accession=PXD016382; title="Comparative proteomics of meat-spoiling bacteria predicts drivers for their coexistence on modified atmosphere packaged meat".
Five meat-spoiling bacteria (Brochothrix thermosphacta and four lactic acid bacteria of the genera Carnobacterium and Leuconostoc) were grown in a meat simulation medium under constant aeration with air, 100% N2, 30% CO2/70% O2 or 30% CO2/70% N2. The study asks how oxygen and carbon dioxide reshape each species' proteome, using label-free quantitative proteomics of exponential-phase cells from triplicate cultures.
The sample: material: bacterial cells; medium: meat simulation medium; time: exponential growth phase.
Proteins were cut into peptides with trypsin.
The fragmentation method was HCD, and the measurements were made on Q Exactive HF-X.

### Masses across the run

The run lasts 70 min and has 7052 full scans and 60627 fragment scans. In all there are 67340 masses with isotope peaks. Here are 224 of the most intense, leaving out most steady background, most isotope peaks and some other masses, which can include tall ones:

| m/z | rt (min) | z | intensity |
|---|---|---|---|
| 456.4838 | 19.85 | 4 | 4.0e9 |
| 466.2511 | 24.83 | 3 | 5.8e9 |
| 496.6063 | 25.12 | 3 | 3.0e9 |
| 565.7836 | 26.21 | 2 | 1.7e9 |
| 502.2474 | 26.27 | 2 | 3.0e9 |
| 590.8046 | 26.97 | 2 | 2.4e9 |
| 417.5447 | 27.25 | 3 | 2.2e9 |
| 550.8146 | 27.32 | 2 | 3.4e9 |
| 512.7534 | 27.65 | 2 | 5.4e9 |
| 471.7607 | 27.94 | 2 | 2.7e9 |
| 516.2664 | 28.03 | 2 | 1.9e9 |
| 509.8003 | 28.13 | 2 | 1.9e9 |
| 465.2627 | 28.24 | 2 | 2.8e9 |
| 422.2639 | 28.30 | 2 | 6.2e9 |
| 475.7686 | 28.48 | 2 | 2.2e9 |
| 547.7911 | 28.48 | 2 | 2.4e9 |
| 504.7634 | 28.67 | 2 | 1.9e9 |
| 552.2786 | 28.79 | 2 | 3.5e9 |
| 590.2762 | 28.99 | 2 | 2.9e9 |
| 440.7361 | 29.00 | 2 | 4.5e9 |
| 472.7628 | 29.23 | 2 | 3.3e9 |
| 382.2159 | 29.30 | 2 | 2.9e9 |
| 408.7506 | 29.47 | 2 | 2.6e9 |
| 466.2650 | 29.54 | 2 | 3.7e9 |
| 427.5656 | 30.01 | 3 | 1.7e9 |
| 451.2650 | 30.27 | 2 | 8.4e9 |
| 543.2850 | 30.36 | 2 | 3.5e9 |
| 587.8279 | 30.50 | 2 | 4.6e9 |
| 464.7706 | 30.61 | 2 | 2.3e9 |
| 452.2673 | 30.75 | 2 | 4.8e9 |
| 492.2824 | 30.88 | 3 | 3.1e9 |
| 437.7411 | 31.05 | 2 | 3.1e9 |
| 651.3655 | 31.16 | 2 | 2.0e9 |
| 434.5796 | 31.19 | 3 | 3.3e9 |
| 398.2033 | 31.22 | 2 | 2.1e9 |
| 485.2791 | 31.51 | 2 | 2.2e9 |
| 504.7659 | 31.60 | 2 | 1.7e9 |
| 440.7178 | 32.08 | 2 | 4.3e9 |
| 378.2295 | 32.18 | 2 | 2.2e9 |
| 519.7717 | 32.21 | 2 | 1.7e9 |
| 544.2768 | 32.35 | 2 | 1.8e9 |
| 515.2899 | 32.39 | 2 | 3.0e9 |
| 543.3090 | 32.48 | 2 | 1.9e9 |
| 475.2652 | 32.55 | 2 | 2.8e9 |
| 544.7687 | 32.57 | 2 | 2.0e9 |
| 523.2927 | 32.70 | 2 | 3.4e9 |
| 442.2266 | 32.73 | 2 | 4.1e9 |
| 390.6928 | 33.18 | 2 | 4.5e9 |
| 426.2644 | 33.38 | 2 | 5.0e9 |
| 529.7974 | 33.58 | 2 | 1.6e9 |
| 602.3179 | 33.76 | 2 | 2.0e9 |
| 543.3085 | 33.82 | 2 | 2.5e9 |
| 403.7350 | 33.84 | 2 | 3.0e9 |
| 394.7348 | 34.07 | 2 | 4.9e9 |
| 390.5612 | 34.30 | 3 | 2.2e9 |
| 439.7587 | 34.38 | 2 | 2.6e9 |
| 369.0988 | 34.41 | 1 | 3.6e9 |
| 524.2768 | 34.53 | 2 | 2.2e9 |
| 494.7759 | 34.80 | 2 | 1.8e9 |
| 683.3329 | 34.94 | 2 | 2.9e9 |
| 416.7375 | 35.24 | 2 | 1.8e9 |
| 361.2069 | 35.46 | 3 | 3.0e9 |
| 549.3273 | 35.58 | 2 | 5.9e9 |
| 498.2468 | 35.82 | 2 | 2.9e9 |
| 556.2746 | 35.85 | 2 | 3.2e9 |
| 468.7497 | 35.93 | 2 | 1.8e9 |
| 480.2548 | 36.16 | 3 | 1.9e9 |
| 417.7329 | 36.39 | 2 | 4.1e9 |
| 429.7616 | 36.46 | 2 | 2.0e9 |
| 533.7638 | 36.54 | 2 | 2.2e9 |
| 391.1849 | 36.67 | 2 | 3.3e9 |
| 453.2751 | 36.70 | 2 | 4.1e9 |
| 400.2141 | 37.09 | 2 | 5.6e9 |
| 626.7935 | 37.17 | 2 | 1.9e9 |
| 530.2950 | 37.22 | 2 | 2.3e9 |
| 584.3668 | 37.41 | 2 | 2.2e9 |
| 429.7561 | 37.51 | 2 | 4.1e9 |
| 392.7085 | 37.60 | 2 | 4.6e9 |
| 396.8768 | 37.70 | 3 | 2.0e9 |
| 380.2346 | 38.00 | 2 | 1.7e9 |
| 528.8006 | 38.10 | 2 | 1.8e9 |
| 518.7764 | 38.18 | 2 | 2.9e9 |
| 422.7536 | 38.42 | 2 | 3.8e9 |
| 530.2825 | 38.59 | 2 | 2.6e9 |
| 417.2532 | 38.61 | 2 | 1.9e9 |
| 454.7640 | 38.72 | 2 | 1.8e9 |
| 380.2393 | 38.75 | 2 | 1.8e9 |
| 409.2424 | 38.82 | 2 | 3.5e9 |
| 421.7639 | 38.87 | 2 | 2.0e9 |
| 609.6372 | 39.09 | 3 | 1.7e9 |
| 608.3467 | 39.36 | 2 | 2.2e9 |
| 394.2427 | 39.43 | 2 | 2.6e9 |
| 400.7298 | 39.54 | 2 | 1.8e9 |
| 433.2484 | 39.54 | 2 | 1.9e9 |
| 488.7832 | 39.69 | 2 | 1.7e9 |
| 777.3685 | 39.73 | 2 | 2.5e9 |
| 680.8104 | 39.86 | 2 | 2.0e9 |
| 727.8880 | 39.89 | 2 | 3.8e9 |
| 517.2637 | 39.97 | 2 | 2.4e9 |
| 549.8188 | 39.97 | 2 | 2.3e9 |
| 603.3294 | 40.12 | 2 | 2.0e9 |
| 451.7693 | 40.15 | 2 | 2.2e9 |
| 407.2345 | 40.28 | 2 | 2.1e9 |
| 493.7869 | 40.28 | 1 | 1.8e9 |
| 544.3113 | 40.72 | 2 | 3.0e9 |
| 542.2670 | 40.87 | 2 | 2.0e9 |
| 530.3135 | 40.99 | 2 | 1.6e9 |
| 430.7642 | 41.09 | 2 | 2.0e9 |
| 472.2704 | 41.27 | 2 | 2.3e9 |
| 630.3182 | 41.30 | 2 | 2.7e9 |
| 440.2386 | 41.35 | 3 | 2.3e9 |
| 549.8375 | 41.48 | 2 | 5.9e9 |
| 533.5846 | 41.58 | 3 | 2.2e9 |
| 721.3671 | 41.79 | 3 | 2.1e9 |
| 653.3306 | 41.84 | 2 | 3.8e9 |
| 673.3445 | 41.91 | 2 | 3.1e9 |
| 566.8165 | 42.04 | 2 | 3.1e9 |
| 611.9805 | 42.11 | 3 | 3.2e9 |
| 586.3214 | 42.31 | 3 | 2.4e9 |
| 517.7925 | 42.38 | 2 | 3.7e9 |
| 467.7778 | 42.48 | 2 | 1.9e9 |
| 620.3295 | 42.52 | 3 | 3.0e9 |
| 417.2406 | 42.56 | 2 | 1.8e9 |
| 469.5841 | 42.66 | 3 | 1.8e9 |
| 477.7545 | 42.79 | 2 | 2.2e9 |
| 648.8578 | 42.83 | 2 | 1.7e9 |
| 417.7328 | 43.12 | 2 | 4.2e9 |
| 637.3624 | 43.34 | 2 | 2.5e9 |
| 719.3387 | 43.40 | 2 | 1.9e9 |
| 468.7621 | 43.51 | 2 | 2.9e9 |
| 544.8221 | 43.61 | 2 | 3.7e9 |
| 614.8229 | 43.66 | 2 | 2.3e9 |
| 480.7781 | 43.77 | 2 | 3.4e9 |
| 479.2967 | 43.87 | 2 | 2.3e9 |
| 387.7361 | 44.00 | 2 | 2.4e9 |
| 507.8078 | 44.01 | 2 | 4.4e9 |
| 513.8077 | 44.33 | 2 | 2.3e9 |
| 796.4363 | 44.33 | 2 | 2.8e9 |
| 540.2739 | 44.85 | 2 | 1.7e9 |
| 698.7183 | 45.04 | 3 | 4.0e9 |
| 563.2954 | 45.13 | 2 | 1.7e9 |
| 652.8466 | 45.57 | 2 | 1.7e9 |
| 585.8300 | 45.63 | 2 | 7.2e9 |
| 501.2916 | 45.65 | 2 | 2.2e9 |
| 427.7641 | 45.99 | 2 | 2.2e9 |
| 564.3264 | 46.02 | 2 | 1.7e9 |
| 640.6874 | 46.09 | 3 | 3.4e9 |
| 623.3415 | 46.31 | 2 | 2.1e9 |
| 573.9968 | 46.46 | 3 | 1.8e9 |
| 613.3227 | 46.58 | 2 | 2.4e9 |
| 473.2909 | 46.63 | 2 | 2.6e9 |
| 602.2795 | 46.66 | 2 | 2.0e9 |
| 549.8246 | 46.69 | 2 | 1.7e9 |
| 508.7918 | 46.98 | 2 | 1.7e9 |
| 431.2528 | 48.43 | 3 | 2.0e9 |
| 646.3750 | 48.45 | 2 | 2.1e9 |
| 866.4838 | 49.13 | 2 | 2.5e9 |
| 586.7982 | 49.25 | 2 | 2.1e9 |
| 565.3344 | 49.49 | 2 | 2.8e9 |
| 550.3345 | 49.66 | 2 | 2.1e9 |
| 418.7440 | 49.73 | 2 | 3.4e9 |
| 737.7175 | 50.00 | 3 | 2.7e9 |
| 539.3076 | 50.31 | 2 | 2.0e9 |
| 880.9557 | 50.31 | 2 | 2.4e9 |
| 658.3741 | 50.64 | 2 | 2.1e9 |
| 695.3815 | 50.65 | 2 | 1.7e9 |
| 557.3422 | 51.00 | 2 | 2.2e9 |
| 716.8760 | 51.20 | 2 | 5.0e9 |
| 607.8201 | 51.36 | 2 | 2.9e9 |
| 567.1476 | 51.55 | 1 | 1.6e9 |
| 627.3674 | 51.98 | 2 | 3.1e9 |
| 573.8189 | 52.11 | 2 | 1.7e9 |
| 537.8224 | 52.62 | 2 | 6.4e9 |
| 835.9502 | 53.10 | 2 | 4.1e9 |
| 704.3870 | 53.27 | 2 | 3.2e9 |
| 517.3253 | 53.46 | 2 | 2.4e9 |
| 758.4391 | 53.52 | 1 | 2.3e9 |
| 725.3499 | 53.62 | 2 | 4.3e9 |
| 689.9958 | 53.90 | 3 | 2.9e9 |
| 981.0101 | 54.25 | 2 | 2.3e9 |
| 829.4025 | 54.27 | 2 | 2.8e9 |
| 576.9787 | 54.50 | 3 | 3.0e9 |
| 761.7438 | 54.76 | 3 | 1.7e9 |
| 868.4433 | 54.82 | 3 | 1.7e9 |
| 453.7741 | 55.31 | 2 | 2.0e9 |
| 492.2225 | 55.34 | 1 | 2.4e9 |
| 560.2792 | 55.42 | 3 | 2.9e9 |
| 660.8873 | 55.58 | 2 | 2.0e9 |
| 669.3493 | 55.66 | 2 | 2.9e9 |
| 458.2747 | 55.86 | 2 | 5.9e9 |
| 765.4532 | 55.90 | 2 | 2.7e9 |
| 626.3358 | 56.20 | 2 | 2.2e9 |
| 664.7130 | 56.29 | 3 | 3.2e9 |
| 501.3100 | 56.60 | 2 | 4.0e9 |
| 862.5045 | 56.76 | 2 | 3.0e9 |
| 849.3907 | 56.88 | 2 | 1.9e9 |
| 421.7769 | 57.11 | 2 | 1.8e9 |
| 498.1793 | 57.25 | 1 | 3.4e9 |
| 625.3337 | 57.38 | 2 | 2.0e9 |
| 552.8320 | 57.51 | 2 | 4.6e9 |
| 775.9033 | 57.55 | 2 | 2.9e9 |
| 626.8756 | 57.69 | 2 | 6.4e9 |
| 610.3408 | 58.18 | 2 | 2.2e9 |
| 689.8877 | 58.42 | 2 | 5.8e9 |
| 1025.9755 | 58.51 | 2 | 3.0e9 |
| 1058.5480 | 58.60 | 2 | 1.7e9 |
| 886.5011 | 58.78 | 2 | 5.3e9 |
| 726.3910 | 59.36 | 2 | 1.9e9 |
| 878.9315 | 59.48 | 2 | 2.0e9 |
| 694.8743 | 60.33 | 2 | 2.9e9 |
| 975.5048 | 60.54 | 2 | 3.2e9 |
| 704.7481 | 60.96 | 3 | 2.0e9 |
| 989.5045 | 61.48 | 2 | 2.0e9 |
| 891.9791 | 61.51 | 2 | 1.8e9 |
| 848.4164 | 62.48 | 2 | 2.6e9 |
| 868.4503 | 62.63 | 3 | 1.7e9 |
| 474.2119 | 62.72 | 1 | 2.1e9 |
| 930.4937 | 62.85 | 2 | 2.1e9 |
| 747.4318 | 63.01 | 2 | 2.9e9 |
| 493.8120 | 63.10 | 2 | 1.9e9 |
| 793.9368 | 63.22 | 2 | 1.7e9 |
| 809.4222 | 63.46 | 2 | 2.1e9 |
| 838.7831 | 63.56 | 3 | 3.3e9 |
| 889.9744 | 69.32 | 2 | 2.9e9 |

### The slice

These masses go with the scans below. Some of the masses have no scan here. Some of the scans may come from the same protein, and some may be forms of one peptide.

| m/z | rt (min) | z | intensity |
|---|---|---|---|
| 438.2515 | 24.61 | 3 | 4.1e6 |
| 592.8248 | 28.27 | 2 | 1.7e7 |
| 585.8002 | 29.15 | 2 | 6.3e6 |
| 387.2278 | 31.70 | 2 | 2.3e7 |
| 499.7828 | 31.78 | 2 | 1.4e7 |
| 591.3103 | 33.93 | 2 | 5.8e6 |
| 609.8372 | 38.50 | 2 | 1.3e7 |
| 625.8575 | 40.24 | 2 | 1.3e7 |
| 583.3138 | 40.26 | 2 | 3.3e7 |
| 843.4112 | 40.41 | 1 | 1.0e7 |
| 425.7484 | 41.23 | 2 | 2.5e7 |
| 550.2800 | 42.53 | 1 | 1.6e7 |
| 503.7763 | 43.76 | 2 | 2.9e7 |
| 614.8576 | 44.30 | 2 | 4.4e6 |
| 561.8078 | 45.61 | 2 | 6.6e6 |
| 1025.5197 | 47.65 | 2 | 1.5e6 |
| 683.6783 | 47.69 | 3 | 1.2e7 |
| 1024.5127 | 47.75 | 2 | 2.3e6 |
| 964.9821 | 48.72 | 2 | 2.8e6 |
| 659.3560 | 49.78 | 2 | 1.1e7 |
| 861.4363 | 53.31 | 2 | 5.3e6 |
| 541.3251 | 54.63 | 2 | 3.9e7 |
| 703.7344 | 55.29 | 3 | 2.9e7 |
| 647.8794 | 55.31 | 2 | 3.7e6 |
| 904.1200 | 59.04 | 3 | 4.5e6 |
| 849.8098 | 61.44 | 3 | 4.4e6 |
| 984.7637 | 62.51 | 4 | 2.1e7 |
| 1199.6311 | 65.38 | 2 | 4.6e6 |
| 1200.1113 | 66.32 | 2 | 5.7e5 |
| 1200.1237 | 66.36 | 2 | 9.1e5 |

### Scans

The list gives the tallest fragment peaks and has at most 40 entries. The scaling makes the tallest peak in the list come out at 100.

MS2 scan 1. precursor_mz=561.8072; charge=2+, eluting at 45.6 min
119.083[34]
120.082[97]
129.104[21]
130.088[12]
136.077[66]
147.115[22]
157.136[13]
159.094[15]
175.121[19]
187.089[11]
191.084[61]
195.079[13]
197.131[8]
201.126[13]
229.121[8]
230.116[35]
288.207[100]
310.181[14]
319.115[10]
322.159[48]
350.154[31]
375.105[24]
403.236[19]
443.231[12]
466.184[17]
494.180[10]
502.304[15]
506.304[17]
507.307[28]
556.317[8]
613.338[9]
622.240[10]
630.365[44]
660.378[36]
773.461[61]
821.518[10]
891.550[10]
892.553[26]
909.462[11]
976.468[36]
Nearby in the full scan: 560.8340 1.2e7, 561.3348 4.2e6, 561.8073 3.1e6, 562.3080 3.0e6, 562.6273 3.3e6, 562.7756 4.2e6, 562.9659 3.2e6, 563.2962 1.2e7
Rank 1: YWLSQNIAK
Certainty: fairly high
Protein: Pore-forming protein (KII88_00975, A0AB35FWW4)
Annotation:
129.104,y1-18
130.088,y1-17
136.077,imm. Y
147.115,y1
159.094,imm. W
201.126,y2-17
322.159,a2
350.154,b2
556.317,y5-17
660.378,y6
773.461,y7

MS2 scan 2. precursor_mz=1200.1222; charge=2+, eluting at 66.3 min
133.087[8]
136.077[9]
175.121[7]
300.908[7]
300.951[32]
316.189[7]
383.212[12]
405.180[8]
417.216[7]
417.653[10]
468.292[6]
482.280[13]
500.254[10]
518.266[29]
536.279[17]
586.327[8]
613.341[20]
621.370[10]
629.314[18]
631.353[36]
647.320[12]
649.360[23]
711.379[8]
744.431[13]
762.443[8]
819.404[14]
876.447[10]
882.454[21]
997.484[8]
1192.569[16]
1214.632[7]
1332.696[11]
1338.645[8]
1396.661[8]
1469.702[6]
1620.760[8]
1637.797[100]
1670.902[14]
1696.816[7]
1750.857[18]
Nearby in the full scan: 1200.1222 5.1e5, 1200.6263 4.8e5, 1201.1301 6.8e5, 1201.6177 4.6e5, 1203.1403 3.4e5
Rank 1: IGYTTILPAMNNIN(deam)GNFFELR
Certainty: fairly high
Protein: Small ribosomal subunit biogenesis GTPase RsgA (rsgA, A0AB35FYI9)
Annotation:
136.077,imm. Y
175.121,y1
316.189,int(TTI)
417.216,b4-18
518.266,b5-18
536.279,b5
621.370,a6
631.353,b6-18
649.360,b6
711.379,y5
744.431,b7-18
762.443,b7
819.404,y14^2
882.454,y7
997.484,y8
1338.645,y11
1469.702,y12
1620.760,y14-17
1637.797,y14
1750.857,y15

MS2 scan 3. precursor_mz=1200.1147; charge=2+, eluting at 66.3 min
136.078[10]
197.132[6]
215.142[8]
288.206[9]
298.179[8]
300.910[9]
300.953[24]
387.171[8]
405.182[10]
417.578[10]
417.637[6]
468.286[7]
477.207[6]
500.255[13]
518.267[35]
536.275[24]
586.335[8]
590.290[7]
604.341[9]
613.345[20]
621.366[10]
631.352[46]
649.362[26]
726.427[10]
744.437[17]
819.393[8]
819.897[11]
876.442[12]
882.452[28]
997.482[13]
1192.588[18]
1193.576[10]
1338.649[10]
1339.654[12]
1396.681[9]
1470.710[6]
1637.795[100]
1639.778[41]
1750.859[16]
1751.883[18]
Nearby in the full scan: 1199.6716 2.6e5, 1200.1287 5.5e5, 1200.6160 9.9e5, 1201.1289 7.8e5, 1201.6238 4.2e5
The same precursor as scan 2 and at about the same time. Recurring here: that scan's b5, b6, y7, y8, y11, y14, y14^2 and y15.
Rank 1: IGYTTILPAMNNIN(deam)GNFFELR
Certainty: fairly high
Protein: Small ribosomal subunit biogenesis GTPase RsgA (rsgA, A0AB35FYI9)
Annotation:
136.078,imm. Y
197.132,int(TI-18)
215.142,int(TI)
288.206,y2
518.267,b5-18
536.275,b5
621.366,a6
631.352,b6-18
649.362,b6
744.437,b7-18
819.393,y14^2
819.897,y14^2 isotope
882.452,y7
997.482,y8
1338.649,y11
1339.654,y11 isotope
1637.795,y14
1750.859,y15

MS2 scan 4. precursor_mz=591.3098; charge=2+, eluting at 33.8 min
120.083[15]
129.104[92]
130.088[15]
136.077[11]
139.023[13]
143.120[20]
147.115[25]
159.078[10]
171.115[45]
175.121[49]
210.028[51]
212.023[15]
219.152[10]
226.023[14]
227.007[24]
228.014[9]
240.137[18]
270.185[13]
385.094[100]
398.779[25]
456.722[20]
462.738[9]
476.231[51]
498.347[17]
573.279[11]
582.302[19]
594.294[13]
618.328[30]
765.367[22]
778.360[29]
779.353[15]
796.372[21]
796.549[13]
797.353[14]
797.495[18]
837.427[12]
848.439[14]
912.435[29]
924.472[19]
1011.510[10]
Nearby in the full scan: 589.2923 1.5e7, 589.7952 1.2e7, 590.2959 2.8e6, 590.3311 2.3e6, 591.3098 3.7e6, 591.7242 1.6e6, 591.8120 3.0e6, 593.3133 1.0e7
Rank 1: VAVFM(ox)GQTGAGK
Certainty: fairly high
Protein: Small ribosomal subunit biogenesis GTPase RsgA (rsgA, A0AB35FYI9)
Annotation:
120.083,imm. F
129.104,y1-18
130.088,y1-17
143.120,a2
147.115,y1
171.115,b2
270.185,b3
456.722,y9^2
582.302,precursor-18^2
618.328,y7
765.367,y8
848.439,y9-64
912.435,y9
1011.510,y10

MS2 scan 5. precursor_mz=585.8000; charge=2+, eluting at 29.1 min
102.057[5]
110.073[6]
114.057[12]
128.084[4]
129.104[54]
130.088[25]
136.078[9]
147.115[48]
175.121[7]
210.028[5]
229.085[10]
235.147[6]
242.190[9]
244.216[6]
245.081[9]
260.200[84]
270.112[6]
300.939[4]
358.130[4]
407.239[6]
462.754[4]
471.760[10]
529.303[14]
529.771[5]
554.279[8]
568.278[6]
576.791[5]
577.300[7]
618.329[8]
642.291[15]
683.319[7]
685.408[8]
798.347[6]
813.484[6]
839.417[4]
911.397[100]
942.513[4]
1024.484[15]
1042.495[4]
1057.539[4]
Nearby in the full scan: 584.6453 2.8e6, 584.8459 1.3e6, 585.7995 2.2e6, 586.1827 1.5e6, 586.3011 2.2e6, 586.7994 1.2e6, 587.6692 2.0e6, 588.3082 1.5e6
Rank 1: (ac)-ADEQRPGDLK
Certainty: high
Protein: Polysaccharide biosynthesis protein (KII88_04485, A0AB35FZ21)
Annotation:
102.057,imm. E
114.057,b1
129.104,y1-18
130.088,y1-17
147.115,y1
229.085,b2
242.190,y2-18
245.081,int(DE)
260.200,y2
270.112,int(PGD)
358.130,b3
407.239,y7^2
462.754,y8-18^2
471.760,y8^2
529.303,y5
576.791,precursor-18^2
642.291,b5
685.408,y6
911.397,b8
942.513,y8
1024.484,b9
1057.539,y9

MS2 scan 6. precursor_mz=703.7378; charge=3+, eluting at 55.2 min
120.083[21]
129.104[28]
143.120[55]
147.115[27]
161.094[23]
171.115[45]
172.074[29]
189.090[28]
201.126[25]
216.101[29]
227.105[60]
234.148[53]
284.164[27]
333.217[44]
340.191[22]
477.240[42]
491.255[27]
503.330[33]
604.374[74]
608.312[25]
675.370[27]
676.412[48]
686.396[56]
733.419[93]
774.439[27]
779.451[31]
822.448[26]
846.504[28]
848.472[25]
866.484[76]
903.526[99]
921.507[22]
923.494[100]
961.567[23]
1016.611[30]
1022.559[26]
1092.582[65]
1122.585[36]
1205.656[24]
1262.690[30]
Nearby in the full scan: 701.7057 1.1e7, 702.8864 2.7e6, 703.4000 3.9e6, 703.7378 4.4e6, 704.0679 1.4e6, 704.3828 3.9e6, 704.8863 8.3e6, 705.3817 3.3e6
Rank 1: STLLNHLSPELGLETGIVSK via the M+1 peak
Certainty: high
Protein: Small ribosomal subunit biogenesis GTPase RsgA (rsgA, A0AB35FYI9)
Annotation:
129.104,y1-18
143.120,int(LG-28)
147.115,y1
161.094,a2
171.115,int(LG)
189.090,b2
201.126,int(LS)
227.105,int(PE)
234.148,y2
284.164,b3-18
333.217,y3
340.191,int(PEL)
503.330,y5
604.374,y6
733.419,y7
779.451,b7
846.504,y8
848.472,b8-18
866.484,b8
903.526,y9
1016.611,y10
1092.582,b10
1262.690,b12

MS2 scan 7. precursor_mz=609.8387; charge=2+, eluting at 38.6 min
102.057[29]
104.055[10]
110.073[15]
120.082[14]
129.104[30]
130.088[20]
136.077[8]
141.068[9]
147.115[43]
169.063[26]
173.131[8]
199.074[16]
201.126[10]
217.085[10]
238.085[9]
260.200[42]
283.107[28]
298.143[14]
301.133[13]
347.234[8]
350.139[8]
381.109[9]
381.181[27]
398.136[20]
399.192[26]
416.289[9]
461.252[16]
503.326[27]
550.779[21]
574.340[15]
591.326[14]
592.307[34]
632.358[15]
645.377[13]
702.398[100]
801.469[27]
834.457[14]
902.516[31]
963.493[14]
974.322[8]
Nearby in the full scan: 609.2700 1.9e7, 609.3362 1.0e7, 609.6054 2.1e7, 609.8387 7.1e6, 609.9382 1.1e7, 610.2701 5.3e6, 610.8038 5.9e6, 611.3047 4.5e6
Rank 1: ESVTVGAIAQSR via the M+1 peak
Certainty: high
Protein: Small ribosomal subunit biogenesis GTPase RsgA (rsgA, A0AB35FYI9)
Annotation:
102.057,a1
199.074,b2-18
217.085,b2
298.143,b3-18
399.192,b4-18
461.252,y4
574.340,y5
645.377,y6
702.398,y7
801.469,y8
902.516,y9

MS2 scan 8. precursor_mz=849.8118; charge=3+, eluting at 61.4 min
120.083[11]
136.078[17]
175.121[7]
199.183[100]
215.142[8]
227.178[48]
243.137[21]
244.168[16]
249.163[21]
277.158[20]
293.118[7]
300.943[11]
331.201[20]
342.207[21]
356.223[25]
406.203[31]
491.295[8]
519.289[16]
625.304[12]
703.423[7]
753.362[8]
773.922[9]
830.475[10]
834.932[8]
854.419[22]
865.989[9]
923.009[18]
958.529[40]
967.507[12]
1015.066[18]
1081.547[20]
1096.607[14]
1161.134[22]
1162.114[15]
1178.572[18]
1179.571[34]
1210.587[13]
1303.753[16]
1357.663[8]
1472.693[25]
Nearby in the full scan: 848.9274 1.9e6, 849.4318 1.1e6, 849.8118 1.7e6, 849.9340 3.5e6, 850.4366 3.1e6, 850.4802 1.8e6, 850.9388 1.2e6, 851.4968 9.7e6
Rank 1: LIEYIANALNEPIDKFSTNIIR
Certainty: fairly high
Protein: Beta-ketoacyl-[acyl-carrier-protein] synthase III (fabH, A0AB35FXZ3)
Annotation:
120.083,imm. F
136.078,imm. Y
175.121,y1
199.183,a2
215.142,int(IE-28)
227.178,b2
243.137,int(IE)
249.163,int(YI-28)
277.158,int(YI)
293.118,int(EY)
356.223,b3
406.203,int(IEY)
491.295,a4
519.289,b4
703.423,y6
773.922,y13^2
830.475,y14^2
865.989,y15^2
923.009,b16^2
958.529,y17^2
1015.066,y18^2
1096.607,y19^2
1161.134,y20^2
1303.753,y11

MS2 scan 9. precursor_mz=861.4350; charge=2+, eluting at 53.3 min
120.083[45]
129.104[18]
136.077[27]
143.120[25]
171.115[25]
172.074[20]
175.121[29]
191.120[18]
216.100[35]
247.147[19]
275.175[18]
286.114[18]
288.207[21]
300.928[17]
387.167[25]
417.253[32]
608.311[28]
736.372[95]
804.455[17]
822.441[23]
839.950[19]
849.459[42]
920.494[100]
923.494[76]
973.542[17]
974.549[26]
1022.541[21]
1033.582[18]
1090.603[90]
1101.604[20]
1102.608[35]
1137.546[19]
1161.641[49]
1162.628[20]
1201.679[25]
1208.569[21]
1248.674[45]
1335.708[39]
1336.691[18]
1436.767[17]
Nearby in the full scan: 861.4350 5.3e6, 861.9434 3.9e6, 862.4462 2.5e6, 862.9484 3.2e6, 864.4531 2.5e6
Rank 1: NGNTSSAGIAIGFDELR
Certainty: high
Protein: Beta-ketoacyl-[acyl-carrier-protein] synthase III (fabH, A0AB35FXZ3)
Annotation:
120.083,imm. F
143.120,int(GI-28)
171.115,int(GI)
172.074,b2
175.121,y1
216.100,int(NT)
288.207,y2
387.167,b4
417.253,y3
736.372,y6
849.459,y7
920.494,y8
1033.582,y9
1090.603,y10
1161.641,y11
1248.674,y12
1335.708,y13
1436.767,y14

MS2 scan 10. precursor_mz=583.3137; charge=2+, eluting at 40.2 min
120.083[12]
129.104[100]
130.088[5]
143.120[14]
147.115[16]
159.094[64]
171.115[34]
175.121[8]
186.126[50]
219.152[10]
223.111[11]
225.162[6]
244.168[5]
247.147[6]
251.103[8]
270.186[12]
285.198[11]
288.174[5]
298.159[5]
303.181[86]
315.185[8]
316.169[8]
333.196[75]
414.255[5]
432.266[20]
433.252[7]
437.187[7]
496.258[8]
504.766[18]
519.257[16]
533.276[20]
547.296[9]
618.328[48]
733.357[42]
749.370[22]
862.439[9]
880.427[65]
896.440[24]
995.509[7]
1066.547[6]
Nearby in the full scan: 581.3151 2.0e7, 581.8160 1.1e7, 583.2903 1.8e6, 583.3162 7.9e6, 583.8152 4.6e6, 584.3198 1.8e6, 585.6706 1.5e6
Against scan 4, this peptide measures about 15.99 Da lighter. The peaks in common include that scan's b2, b3, y1 and y7. Shifted by that mass: scan 4's y8 to 749.370, y9 to 896.440, y10 to 995.509.
Rank 1: VAVFMGQTGAGK
Certainty: high
Protein: Small ribosomal subunit biogenesis GTPase RsgA (rsgA, A0AB35FYI9)
Annotation:
120.083,imm. F
129.104,y1-18
130.088,y1-17
143.120,a2
147.115,y1
171.115,b2
186.126,y2-18
270.186,b3
618.328,y7
749.370,y8
896.440,y9
995.509,y10
1066.547,y11

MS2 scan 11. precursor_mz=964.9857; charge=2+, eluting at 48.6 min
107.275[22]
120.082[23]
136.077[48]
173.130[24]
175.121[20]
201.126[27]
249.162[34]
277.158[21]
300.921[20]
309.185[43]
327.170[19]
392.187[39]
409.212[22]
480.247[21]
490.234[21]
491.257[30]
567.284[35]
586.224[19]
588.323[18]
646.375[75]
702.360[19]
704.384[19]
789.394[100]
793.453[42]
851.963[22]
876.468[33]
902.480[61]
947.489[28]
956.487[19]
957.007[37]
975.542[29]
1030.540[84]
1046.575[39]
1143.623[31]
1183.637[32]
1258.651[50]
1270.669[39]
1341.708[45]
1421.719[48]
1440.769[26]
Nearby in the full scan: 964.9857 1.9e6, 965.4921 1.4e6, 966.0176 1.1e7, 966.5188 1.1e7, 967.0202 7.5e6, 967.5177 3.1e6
Rank 1: SLSGYYDIQISNGEVQR
Certainty: high
Protein: Small ribosomal subunit biogenesis GTPase RsgA (rsgA, A0AB35FYI9)
Annotation:
136.077,imm. Y
173.130,a2
175.121,y1
201.126,b2
327.170,b4-18
392.187,int(YDI)
490.234,b5-18
702.360,y6
789.394,y7
902.480,y8
1030.540,y9
1143.623,y10
1258.651,y11
1421.719,y12

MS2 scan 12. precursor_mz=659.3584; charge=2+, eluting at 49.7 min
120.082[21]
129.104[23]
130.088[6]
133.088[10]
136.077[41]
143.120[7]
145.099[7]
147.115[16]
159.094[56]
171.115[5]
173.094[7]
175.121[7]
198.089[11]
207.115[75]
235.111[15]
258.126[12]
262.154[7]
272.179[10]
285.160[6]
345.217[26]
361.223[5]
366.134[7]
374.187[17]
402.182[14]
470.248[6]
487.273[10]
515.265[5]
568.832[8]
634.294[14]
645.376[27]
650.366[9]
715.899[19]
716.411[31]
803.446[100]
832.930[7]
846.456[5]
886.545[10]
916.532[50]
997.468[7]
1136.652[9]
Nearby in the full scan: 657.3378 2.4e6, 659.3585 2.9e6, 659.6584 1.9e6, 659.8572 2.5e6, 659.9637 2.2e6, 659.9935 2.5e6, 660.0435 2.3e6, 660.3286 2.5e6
Rank 1: GSAWLSAGNIVSR
Certainty: high
Protein: Polysaccharide biosynthesis protein (KII88_04485, A0AB35FZ21)
Annotation:
159.094,imm. W
175.121,y1
198.089,b3-18
258.126,int(AW)
262.154,y2
285.160,int(GNI)
361.223,y3
374.187,a4
402.182,b4
487.273,a5
515.265,b5
645.376,y6
716.411,y7
803.446,y8
916.532,y9

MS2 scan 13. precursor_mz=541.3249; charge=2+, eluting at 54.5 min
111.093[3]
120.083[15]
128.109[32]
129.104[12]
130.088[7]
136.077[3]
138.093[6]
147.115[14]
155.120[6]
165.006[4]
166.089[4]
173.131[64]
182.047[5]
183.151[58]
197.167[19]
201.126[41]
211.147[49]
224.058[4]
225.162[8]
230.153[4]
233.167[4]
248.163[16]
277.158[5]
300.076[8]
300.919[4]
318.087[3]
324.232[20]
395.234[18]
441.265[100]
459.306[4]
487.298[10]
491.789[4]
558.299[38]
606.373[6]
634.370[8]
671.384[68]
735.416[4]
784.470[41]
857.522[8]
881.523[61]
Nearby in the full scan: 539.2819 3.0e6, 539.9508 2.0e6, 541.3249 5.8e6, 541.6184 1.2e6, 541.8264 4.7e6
Rank 1: VTPLIYFTK
Certainty: high
Protein: Small ribosomal subunit biogenesis GTPase RsgA (rsgA, A0AB35FYI9)
Annotation:
120.083,imm. F
129.104,y1-18
130.088,y1-17
136.077,imm. Y
147.115,y1
173.131,a2
183.151,int(PL-28)
201.126,b2
211.147,int(PL)
230.153,y2-18
248.163,y2
277.158,int(IY)
324.232,int(PLI)
395.234,y3
441.265,y7^2
487.298,int(PLIY)
491.789,y8^2
558.299,y4
634.370,int(PLIYF)
671.384,y5
735.416,int(PLIYFT)
784.470,y6
881.523,y7

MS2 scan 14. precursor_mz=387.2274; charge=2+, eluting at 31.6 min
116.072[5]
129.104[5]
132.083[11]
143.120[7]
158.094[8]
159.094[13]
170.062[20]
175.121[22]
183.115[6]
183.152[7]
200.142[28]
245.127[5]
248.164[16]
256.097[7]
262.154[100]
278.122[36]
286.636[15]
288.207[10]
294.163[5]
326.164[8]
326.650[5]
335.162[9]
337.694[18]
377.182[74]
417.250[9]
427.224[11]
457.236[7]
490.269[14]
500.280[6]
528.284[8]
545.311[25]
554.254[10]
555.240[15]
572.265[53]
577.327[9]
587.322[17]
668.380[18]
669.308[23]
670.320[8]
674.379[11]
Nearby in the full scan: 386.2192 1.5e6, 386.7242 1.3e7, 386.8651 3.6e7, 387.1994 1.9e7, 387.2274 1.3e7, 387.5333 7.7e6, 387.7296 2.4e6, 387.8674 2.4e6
Rank 1: VPTLDTK
Certainty: fairly high
Protein: Polysaccharide biosynthesis protein (KII88_04485, A0AB35FZ21)
Annotation:
129.104,y1-18
248.164,y2
337.694,y6^2
577.327,y5
674.379,y6

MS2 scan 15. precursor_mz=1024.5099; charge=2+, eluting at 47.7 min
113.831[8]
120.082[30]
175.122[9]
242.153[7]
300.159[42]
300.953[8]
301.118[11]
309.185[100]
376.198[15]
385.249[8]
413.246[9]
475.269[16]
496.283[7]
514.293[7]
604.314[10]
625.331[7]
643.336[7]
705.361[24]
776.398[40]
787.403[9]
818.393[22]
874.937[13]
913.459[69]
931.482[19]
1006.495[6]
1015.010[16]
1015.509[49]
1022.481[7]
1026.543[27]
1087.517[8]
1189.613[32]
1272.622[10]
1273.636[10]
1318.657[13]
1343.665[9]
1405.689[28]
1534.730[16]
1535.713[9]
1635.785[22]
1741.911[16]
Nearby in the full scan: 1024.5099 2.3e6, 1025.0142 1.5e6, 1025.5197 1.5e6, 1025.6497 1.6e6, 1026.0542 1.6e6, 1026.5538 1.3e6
Rank 1: ADLLTESEYIHATEVSNR
Certainty: high
Protein: Small ribosomal subunit biogenesis GTPase RsgA (rsgA, A0AB35FYI9)
Annotation:
175.122,y1
300.159,b3
376.198,y3
385.249,a4
413.246,b4
475.269,y4
496.283,b5-18
514.293,b5
604.314,y5
625.331,b6-18
643.336,b6
705.361,y6
776.398,y7
818.393,y14^2
874.937,y15^2
913.459,y8
931.482,y16^2
1015.509,precursor-18^2
1022.481,b9
1026.543,y9
1189.613,y10
1272.622,b11
1273.636,b11 isotope
1318.657,y11
1343.665,b12
1405.689,y12
1534.730,y13
1635.785,y14

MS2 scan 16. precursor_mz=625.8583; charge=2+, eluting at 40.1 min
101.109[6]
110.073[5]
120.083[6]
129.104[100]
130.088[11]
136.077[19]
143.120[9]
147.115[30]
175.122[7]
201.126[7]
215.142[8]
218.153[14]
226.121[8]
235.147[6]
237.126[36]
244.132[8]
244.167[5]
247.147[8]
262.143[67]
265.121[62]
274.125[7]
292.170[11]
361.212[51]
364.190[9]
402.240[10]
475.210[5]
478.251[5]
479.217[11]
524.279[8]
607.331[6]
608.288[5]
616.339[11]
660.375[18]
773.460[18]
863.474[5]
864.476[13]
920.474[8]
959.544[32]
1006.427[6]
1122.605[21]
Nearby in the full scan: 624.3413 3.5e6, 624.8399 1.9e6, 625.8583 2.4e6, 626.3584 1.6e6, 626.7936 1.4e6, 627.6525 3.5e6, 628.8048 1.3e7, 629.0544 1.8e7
Against scan 1, this peptide measures about 128.10 Da heavier. Recurring here: that scan's y1, y6 and y7. Shifted by that mass: scan 1's b2 to 478.251 (b3 here).
Rank 1: KYWLSQNIAK
Certainty: high
Protein: Pore-forming protein (KII88_00975, A0AB35FWW4)
Annotation:
101.109,a1
129.104,y1-18
130.088,y1-17
136.077,imm. Y
147.115,y1
201.126,y2-17
218.153,y2
292.170,b2
478.251,b3
660.375,y6
773.460,y7
920.474,b7
959.544,y8
1122.605,y9

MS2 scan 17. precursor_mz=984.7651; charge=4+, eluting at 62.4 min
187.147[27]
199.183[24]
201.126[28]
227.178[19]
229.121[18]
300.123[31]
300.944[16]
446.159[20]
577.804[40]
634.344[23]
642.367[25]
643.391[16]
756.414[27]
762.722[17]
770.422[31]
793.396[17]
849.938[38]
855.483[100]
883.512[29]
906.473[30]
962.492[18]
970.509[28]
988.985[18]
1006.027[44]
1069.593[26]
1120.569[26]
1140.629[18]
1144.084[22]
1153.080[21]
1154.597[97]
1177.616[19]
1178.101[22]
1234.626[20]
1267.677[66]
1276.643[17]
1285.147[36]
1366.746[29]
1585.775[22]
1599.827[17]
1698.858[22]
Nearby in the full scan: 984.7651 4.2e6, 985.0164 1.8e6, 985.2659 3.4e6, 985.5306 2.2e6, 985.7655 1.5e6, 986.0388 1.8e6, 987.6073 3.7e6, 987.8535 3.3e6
Rank 1: ILASAHYVPSDIVTNDDLAQIIDTNDAWIQSHTGIK via the M+1 peak
Certainty: fairly high
Protein: Beta-ketoacyl-[acyl-carrier-protein] synthase III (fabH, A0AB35FXZ3)
Annotation:
199.183,a2
201.126,y4-17^2
227.178,b2
229.121,int(DI)
300.123,int(PSD)
446.159,int(TNDD)
577.804,b11^2
634.344,b12^2
642.367,y6
756.414,b7
770.422,y7
793.396,y14^2
849.938,y15^2
855.483,b8
883.512,y8
906.473,y16^2
970.509,y17^2
1006.027,y18^2
1069.593,y9
1140.629,y10
1154.597,b11
1234.626,y22^2
1267.677,b12
1276.643,y23-17^2
1285.147,y23^2
1366.746,b13
1585.775,y14
1698.858,y15

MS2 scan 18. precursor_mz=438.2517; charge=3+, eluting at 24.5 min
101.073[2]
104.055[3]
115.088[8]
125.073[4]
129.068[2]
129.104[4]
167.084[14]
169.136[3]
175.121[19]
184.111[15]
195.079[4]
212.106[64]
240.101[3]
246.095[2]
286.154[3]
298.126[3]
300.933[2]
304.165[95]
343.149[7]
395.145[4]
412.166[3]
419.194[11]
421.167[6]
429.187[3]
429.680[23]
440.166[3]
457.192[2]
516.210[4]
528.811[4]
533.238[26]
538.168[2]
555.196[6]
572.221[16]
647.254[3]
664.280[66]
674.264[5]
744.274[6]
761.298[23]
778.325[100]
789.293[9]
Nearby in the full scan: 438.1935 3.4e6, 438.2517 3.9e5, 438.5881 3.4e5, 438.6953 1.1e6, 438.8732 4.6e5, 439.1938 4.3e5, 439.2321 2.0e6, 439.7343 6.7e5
Rank 1: QQPVDQQTLKK
Certainty: low
Protein: Polysaccharide biosynthesis protein (KII88_04485, A0AB35FZ21), if the peptide is right
Annotation:
101.073,a1
129.104,y1-18
240.101,b2-17
528.811,y9^2

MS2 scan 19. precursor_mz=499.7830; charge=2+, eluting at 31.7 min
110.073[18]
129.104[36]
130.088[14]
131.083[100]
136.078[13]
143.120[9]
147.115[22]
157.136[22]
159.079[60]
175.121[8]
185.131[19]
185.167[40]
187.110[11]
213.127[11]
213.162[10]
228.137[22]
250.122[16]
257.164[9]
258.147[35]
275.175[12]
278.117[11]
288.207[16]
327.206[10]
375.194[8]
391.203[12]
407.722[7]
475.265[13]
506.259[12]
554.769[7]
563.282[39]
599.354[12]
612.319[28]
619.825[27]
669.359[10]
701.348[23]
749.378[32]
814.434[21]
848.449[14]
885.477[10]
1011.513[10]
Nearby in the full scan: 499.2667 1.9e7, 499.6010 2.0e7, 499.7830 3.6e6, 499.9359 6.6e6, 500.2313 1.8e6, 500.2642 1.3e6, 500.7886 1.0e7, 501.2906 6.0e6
Rank 1: LALSQAHMK
Certainty: fairly high
Other candidates: LALAQAHM(ox)K (very low)
The evidence is split between these peptides.
Protein: Beta-ketoacyl-[acyl-carrier-protein] synthase III (fabH, A0AB35FXZ3)
Annotation (first sequence):
110.073,imm. H
129.104,y1-18
130.088,y1-17
147.115,y1
157.136,a2
185.131,b2
407.722,y7^2
701.348,y6
814.434,y7
885.477,y8
Looks chimeric with: SAVINYVHHAEQK, charge 3, m/z 499.27; its peaks: b2 159.079, b3 258.147, y2 275.175, y5 612.319, y6 749.378, y7 848.449, y8 1011.513

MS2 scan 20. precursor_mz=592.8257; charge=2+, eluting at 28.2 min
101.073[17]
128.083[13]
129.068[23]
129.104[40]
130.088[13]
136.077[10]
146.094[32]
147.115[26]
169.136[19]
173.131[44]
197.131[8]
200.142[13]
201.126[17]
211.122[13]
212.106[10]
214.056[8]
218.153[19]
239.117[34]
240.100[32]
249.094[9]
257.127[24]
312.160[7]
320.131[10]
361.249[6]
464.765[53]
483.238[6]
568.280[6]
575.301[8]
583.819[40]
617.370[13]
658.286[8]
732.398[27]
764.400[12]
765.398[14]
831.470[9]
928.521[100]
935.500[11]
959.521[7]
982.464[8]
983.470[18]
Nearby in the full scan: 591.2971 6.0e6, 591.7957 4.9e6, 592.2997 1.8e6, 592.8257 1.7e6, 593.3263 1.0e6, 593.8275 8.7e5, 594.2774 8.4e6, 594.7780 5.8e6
Rank 1: QQPVDQQTLK
Certainty: high
Protein: Polysaccharide biosynthesis protein (KII88_04485, A0AB35FZ21)
Annotation:
101.073,a1
129.104,y1-18
130.088,y1-17
147.115,y1
169.136,int(PV-28)
197.131,int(PV)
239.117,b2-18
240.100,b2-17
257.127,b2
312.160,int(PVD)
361.249,y3
464.765,y8^2
568.280,b5
583.819,precursor-18^2
617.370,y5
732.398,y6
831.470,y7
928.521,y8

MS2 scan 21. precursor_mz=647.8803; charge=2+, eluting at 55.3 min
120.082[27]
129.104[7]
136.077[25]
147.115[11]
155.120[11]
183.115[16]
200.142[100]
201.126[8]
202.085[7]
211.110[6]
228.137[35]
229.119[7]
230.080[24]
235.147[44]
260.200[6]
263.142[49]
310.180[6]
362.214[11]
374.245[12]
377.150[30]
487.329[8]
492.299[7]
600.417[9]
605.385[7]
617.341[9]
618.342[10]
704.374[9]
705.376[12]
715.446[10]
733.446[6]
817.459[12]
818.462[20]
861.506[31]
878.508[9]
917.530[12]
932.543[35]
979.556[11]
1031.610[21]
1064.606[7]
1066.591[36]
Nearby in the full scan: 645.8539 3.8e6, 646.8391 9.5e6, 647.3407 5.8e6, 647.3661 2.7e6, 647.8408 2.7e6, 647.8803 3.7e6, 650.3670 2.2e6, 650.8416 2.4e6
Rank 1: VYVAGAQLFLGR via the M+1 peak
Certainty: high
Protein: Pore-forming protein (KII88_00975, A0AB35FWW4)
Annotation:
120.082,imm. F
136.077,imm. Y
228.137,int(VAG)
235.147,a2
263.142,b2
362.214,b3
492.299,y4
605.385,y5
733.446,y6
861.506,y8
932.543,y9
1031.610,y10

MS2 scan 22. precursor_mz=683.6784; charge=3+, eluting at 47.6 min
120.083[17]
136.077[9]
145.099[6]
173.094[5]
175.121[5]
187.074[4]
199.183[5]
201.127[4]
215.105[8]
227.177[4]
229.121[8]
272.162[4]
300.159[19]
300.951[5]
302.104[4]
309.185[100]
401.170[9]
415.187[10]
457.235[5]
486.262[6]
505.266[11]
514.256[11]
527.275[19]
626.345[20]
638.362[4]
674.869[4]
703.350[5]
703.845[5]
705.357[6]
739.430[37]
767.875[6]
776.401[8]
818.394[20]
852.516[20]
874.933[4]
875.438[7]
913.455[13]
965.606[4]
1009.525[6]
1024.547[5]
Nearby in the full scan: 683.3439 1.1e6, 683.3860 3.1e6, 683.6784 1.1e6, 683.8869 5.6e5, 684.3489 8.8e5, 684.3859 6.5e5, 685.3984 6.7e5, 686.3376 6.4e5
Rank 1: ADLLTESEYIHATEVSNR via the M+1 peak
Certainty: high
Protein: Small ribosomal subunit biogenesis GTPase RsgA (rsgA, A0AB35FYI9)
Annotation:
136.077,imm. Y
175.121,y1
187.074,b2
272.162,a3
300.159,b3
457.235,y8^2
505.266,y9-17^2
703.350,y12^2
705.357,y6
767.875,y13^2
776.401,y7
818.394,y14^2
874.933,y15^2
875.438,y15^2 isotope
913.455,y8
1009.525,y9-17

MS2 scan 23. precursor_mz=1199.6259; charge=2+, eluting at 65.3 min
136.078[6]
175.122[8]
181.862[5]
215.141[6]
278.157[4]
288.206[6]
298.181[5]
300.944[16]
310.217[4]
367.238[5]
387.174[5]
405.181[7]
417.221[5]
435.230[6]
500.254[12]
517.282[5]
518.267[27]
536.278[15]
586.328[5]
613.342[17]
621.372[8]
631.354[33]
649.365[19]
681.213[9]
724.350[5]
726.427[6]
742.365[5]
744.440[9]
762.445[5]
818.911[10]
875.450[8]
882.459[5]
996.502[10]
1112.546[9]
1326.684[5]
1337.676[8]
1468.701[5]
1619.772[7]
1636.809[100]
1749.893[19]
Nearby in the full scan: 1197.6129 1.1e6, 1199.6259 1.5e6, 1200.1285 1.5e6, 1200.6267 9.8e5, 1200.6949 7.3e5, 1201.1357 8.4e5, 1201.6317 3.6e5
Relative to scan 3, this peptide measures about 0.98 Da lighter. Shared peaks include scan 3's b5, b6, y2 and y7. Shifted by that mass, divided by the ion's charge: that scan's y8 to 996.502, y11 to 1337.676, y14 to 1636.809, y14^2 to 818.911, y15 to 1749.893.
Rank 1: IGYTTILPAMNNINGNFFELR
Certainty: high
Protein: Small ribosomal subunit biogenesis GTPase RsgA (rsgA, A0AB35FYI9)
Annotation:
136.078,imm. Y
175.122,y1
215.141,int(TI)
288.206,y2
417.221,b4-18
435.230,b4
518.267,b5-18
536.278,b5
621.372,a6
631.354,b6-18
649.365,b6
744.440,b7-18
762.445,b7
818.911,y14^2
875.450,y15^2
882.459,y7
996.502,y8
1337.676,y11
1619.772,y14-17
1636.809,y14
1749.893,y15

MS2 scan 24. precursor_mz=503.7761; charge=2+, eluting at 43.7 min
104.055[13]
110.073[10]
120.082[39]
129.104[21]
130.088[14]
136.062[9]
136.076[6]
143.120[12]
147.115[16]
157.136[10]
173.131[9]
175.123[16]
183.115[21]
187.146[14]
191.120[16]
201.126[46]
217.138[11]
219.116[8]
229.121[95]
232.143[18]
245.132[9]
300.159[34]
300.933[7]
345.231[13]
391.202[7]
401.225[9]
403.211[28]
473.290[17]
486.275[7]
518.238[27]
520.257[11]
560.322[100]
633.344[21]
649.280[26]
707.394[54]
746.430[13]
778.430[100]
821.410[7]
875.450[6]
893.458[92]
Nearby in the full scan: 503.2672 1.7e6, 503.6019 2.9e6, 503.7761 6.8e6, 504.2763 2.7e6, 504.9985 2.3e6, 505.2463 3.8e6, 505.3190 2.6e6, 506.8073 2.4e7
Rank 1: IDAFSQIGR
Certainty: high
Protein: Beta-ketoacyl-[acyl-carrier-protein] synthase III (fabH, A0AB35FXZ3)
Annotation:
120.082,imm. F
175.123,y1
191.120,int(AF-28)
201.126,a2
219.116,int(AF)
229.121,b2
232.143,y2
300.159,b3
345.231,y3
473.290,y4
560.322,y5
707.394,y6
778.430,y7
875.450,y8-18
893.458,y8
Looks chimeric with: IPDHVAIIMDGNGR, charge 3, m/z 503.27; its peaks: y4 403.211, y5 518.238, b6 633.344, y6 649.280, b7 746.430

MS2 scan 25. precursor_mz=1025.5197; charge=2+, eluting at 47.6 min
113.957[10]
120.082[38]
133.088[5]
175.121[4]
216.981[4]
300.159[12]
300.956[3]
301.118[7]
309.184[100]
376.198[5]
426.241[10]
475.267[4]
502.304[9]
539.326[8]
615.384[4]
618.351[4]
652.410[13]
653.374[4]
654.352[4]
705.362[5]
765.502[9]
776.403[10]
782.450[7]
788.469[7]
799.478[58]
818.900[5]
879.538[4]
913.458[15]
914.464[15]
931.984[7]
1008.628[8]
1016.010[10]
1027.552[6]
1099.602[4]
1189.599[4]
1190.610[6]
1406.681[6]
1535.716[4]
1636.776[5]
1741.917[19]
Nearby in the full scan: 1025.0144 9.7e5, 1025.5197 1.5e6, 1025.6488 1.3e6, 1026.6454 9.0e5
Rank 1: ADLLTESEYIHATEVSNR via the M+2 peak
Certainty: fairly high
Protein: Small ribosomal subunit biogenesis GTPase RsgA (rsgA, A0AB35FYI9)
Annotation:
175.121,y1
300.159,b3
376.198,y3
475.267,y4
705.362,y6
776.403,y7
913.458,y8
914.464,y8 isotope
1189.599,y10
1190.610,y10 isotope

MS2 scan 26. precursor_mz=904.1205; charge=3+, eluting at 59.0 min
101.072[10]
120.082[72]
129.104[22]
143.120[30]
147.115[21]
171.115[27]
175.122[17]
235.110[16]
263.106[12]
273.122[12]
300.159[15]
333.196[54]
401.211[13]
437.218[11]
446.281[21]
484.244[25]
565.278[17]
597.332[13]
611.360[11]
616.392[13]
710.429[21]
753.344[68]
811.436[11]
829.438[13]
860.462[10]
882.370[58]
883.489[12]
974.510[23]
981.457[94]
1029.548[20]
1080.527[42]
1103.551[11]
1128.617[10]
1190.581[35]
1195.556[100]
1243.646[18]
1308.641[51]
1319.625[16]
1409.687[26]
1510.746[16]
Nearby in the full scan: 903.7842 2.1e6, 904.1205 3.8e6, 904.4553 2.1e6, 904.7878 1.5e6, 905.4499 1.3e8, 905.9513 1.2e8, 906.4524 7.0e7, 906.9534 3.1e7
Rank 1: SGQKPLVGDFVDFESENDEGLIWK via the M+1 peak
Certainty: high
Protein: Small ribosomal subunit biogenesis GTPase RsgA (rsgA, A0AB35FYI9)
Annotation:
101.072,imm. Q
120.082,imm. F
129.104,y1-18
147.115,y1
273.122,b3
300.159,int(EGL)
333.196,y2
446.281,y3
611.360,b6
616.392,y5
710.429,b7
860.462,y7
974.510,y8
1029.548,b10
1103.551,y9
1128.617,b11
1190.581,y10
1243.646,b12
1319.625,y11

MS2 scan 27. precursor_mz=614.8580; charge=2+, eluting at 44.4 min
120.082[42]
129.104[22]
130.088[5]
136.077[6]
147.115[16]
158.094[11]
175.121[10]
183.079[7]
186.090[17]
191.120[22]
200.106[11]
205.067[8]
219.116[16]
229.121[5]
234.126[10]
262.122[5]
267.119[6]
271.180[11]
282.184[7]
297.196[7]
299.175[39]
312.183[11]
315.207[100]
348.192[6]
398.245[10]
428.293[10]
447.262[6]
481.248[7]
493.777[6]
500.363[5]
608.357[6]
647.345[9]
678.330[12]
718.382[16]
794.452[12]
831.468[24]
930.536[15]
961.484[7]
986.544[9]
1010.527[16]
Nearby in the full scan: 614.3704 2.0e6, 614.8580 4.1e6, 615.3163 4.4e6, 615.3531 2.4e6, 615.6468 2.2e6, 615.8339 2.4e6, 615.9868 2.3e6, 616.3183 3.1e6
Rank 1: NALVIAAEVNSK
Certainty: high
Protein: Beta-ketoacyl-[acyl-carrier-protein] synthase III (fabH, A0AB35FXZ3)
Annotation:
129.104,y1-18
130.088,y1-17
147.115,y1
158.094,a2
186.090,b2
271.180,a3
299.175,b3
348.192,y3
398.245,b4
447.262,y4
647.345,y6
718.382,y7
831.468,y8
930.536,y9

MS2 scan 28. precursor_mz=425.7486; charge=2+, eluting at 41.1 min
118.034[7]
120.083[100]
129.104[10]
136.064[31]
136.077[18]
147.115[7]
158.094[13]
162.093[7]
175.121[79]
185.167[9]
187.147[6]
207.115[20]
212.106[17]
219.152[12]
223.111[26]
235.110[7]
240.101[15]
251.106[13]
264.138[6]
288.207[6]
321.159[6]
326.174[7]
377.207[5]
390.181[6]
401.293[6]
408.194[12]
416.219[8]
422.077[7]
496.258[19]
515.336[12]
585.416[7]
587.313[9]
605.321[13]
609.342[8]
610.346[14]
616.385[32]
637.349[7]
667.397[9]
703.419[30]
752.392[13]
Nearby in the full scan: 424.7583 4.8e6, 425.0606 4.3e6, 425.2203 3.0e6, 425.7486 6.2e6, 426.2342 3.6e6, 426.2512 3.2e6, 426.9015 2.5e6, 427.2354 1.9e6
Rank 1: FSTNIIR
Certainty: high
Protein: Beta-ketoacyl-[acyl-carrier-protein] synthase III (fabH, A0AB35FXZ3)
Annotation:
120.083,imm. F
158.094,y1-17
175.121,y1
207.115,a2
235.110,b2
288.207,y2
401.293,y3
416.219,int(STNI)
515.336,y4
616.385,y5
703.419,y6

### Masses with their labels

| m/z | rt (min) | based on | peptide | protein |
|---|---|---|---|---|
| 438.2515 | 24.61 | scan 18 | QQPVDQQTLKK (uncertain) | Polysaccharide biosynthesis protein (A0AB35FZ21), if the peptide is right |
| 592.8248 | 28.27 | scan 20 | QQPVDQQTLK | Polysaccharide biosynthesis protein (A0AB35FZ21) |
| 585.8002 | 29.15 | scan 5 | (ac)-ADEQRPGDLK | Polysaccharide biosynthesis protein (A0AB35FZ21) |
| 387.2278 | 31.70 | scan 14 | VPTLDTK | Polysaccharide biosynthesis protein (A0AB35FZ21) |
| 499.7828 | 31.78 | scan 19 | LALSQAHMK | fabH |
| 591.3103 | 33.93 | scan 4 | VAVFM(ox)GQTGAGK | rsgA |
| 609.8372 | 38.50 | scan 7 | ESVTVGAIAQSR via the M+1 peak | rsgA |
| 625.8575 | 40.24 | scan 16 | KYWLSQNIAK | Pore-forming protein (A0AB35FWW4) |
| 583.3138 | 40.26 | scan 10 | VAVFMGQTGAGK | rsgA |
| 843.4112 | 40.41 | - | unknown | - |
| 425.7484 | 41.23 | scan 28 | FSTNIIR | fabH |
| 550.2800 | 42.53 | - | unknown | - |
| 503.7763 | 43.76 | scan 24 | IDAFSQIGR | fabH |
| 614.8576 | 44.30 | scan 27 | NALVIAAEVNSK | fabH |
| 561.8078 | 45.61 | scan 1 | YWLSQNIAK | Pore-forming protein (A0AB35FWW4) |
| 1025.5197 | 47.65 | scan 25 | ADLLTESEYIHATEVSNR via the M+2 peak | rsgA |
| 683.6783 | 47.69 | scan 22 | ADLLTESEYIHATEVSNR via the M+1 peak | rsgA |
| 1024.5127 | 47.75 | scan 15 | ADLLTESEYIHATEVSNR | rsgA |
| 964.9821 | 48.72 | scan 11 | SLSGYYDIQISNGEVQR | rsgA |
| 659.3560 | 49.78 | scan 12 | GSAWLSAGNIVSR | Polysaccharide biosynthesis protein (A0AB35FZ21) |
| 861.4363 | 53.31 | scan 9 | NGNTSSAGIAIGFDELR | fabH |
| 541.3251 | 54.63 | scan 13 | VTPLIYFTK | rsgA |
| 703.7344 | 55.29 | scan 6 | STLLNHLSPELGLETGIVSK via the M+1 peak | rsgA |
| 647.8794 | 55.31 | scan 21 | VYVAGAQLFLGR via the M+1 peak | Pore-forming protein (A0AB35FWW4) |
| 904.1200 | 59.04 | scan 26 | SGQKPLVGDFVDFESENDEGLIWK via the M+1 peak | rsgA |
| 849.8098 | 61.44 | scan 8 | LIEYIANALNEPIDKFSTNIIR | fabH |
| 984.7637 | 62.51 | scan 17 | ILASAHYVPSDIVTNDDLAQIIDTNDAWIQSHTGIK via the M+1 peak | fabH |
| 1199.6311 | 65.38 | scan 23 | IGYTTILPAMNNINGNFFELR | rsgA |
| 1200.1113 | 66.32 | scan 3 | IGYTTILPAMNNIN(deam)GNFFELR | rsgA |
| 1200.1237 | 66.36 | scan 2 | IGYTTILPAMNNIN(deam)GNFFELR | rsgA |

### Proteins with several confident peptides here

- Scans 1, 16 and 21: 3 peptides of Pore-forming protein (KII88_00975, A0AB35FWW4). These scans cover residues 64-75 and 109-118 of its 133 residues.
- Scans 2, 3, 4, 6, 7, 10, 11, 13, 15, 22, 23, 25 and 26: 8 peptides of Small ribosomal subunit biogenesis GTPase RsgA (rsgA, A0AB35FYI9). These scans cover residues 9-25, 35-58, 105-131, 135-155, 162-193 and 265-276 of its 301 residues.
- Scans 5, 12, 14 and 20: 4 peptides of Polysaccharide biosynthesis protein (KII88_04485, A0AB35FZ21). These scans cover residues 2-11, 44-53, 96-102 and 116-128 of its 645 residues. Scan 18 may belong here too.
- Scans 8, 9, 17, 19, 24, 27 and 28: 7 peptides of Beta-ketoacyl-[acyl-carrier-protein] synthase III (fabH, A0AB35FXZ3). These scans cover residues 6-41, 62-70, 134-145, 210-218 and 258-296 of its 324 residues.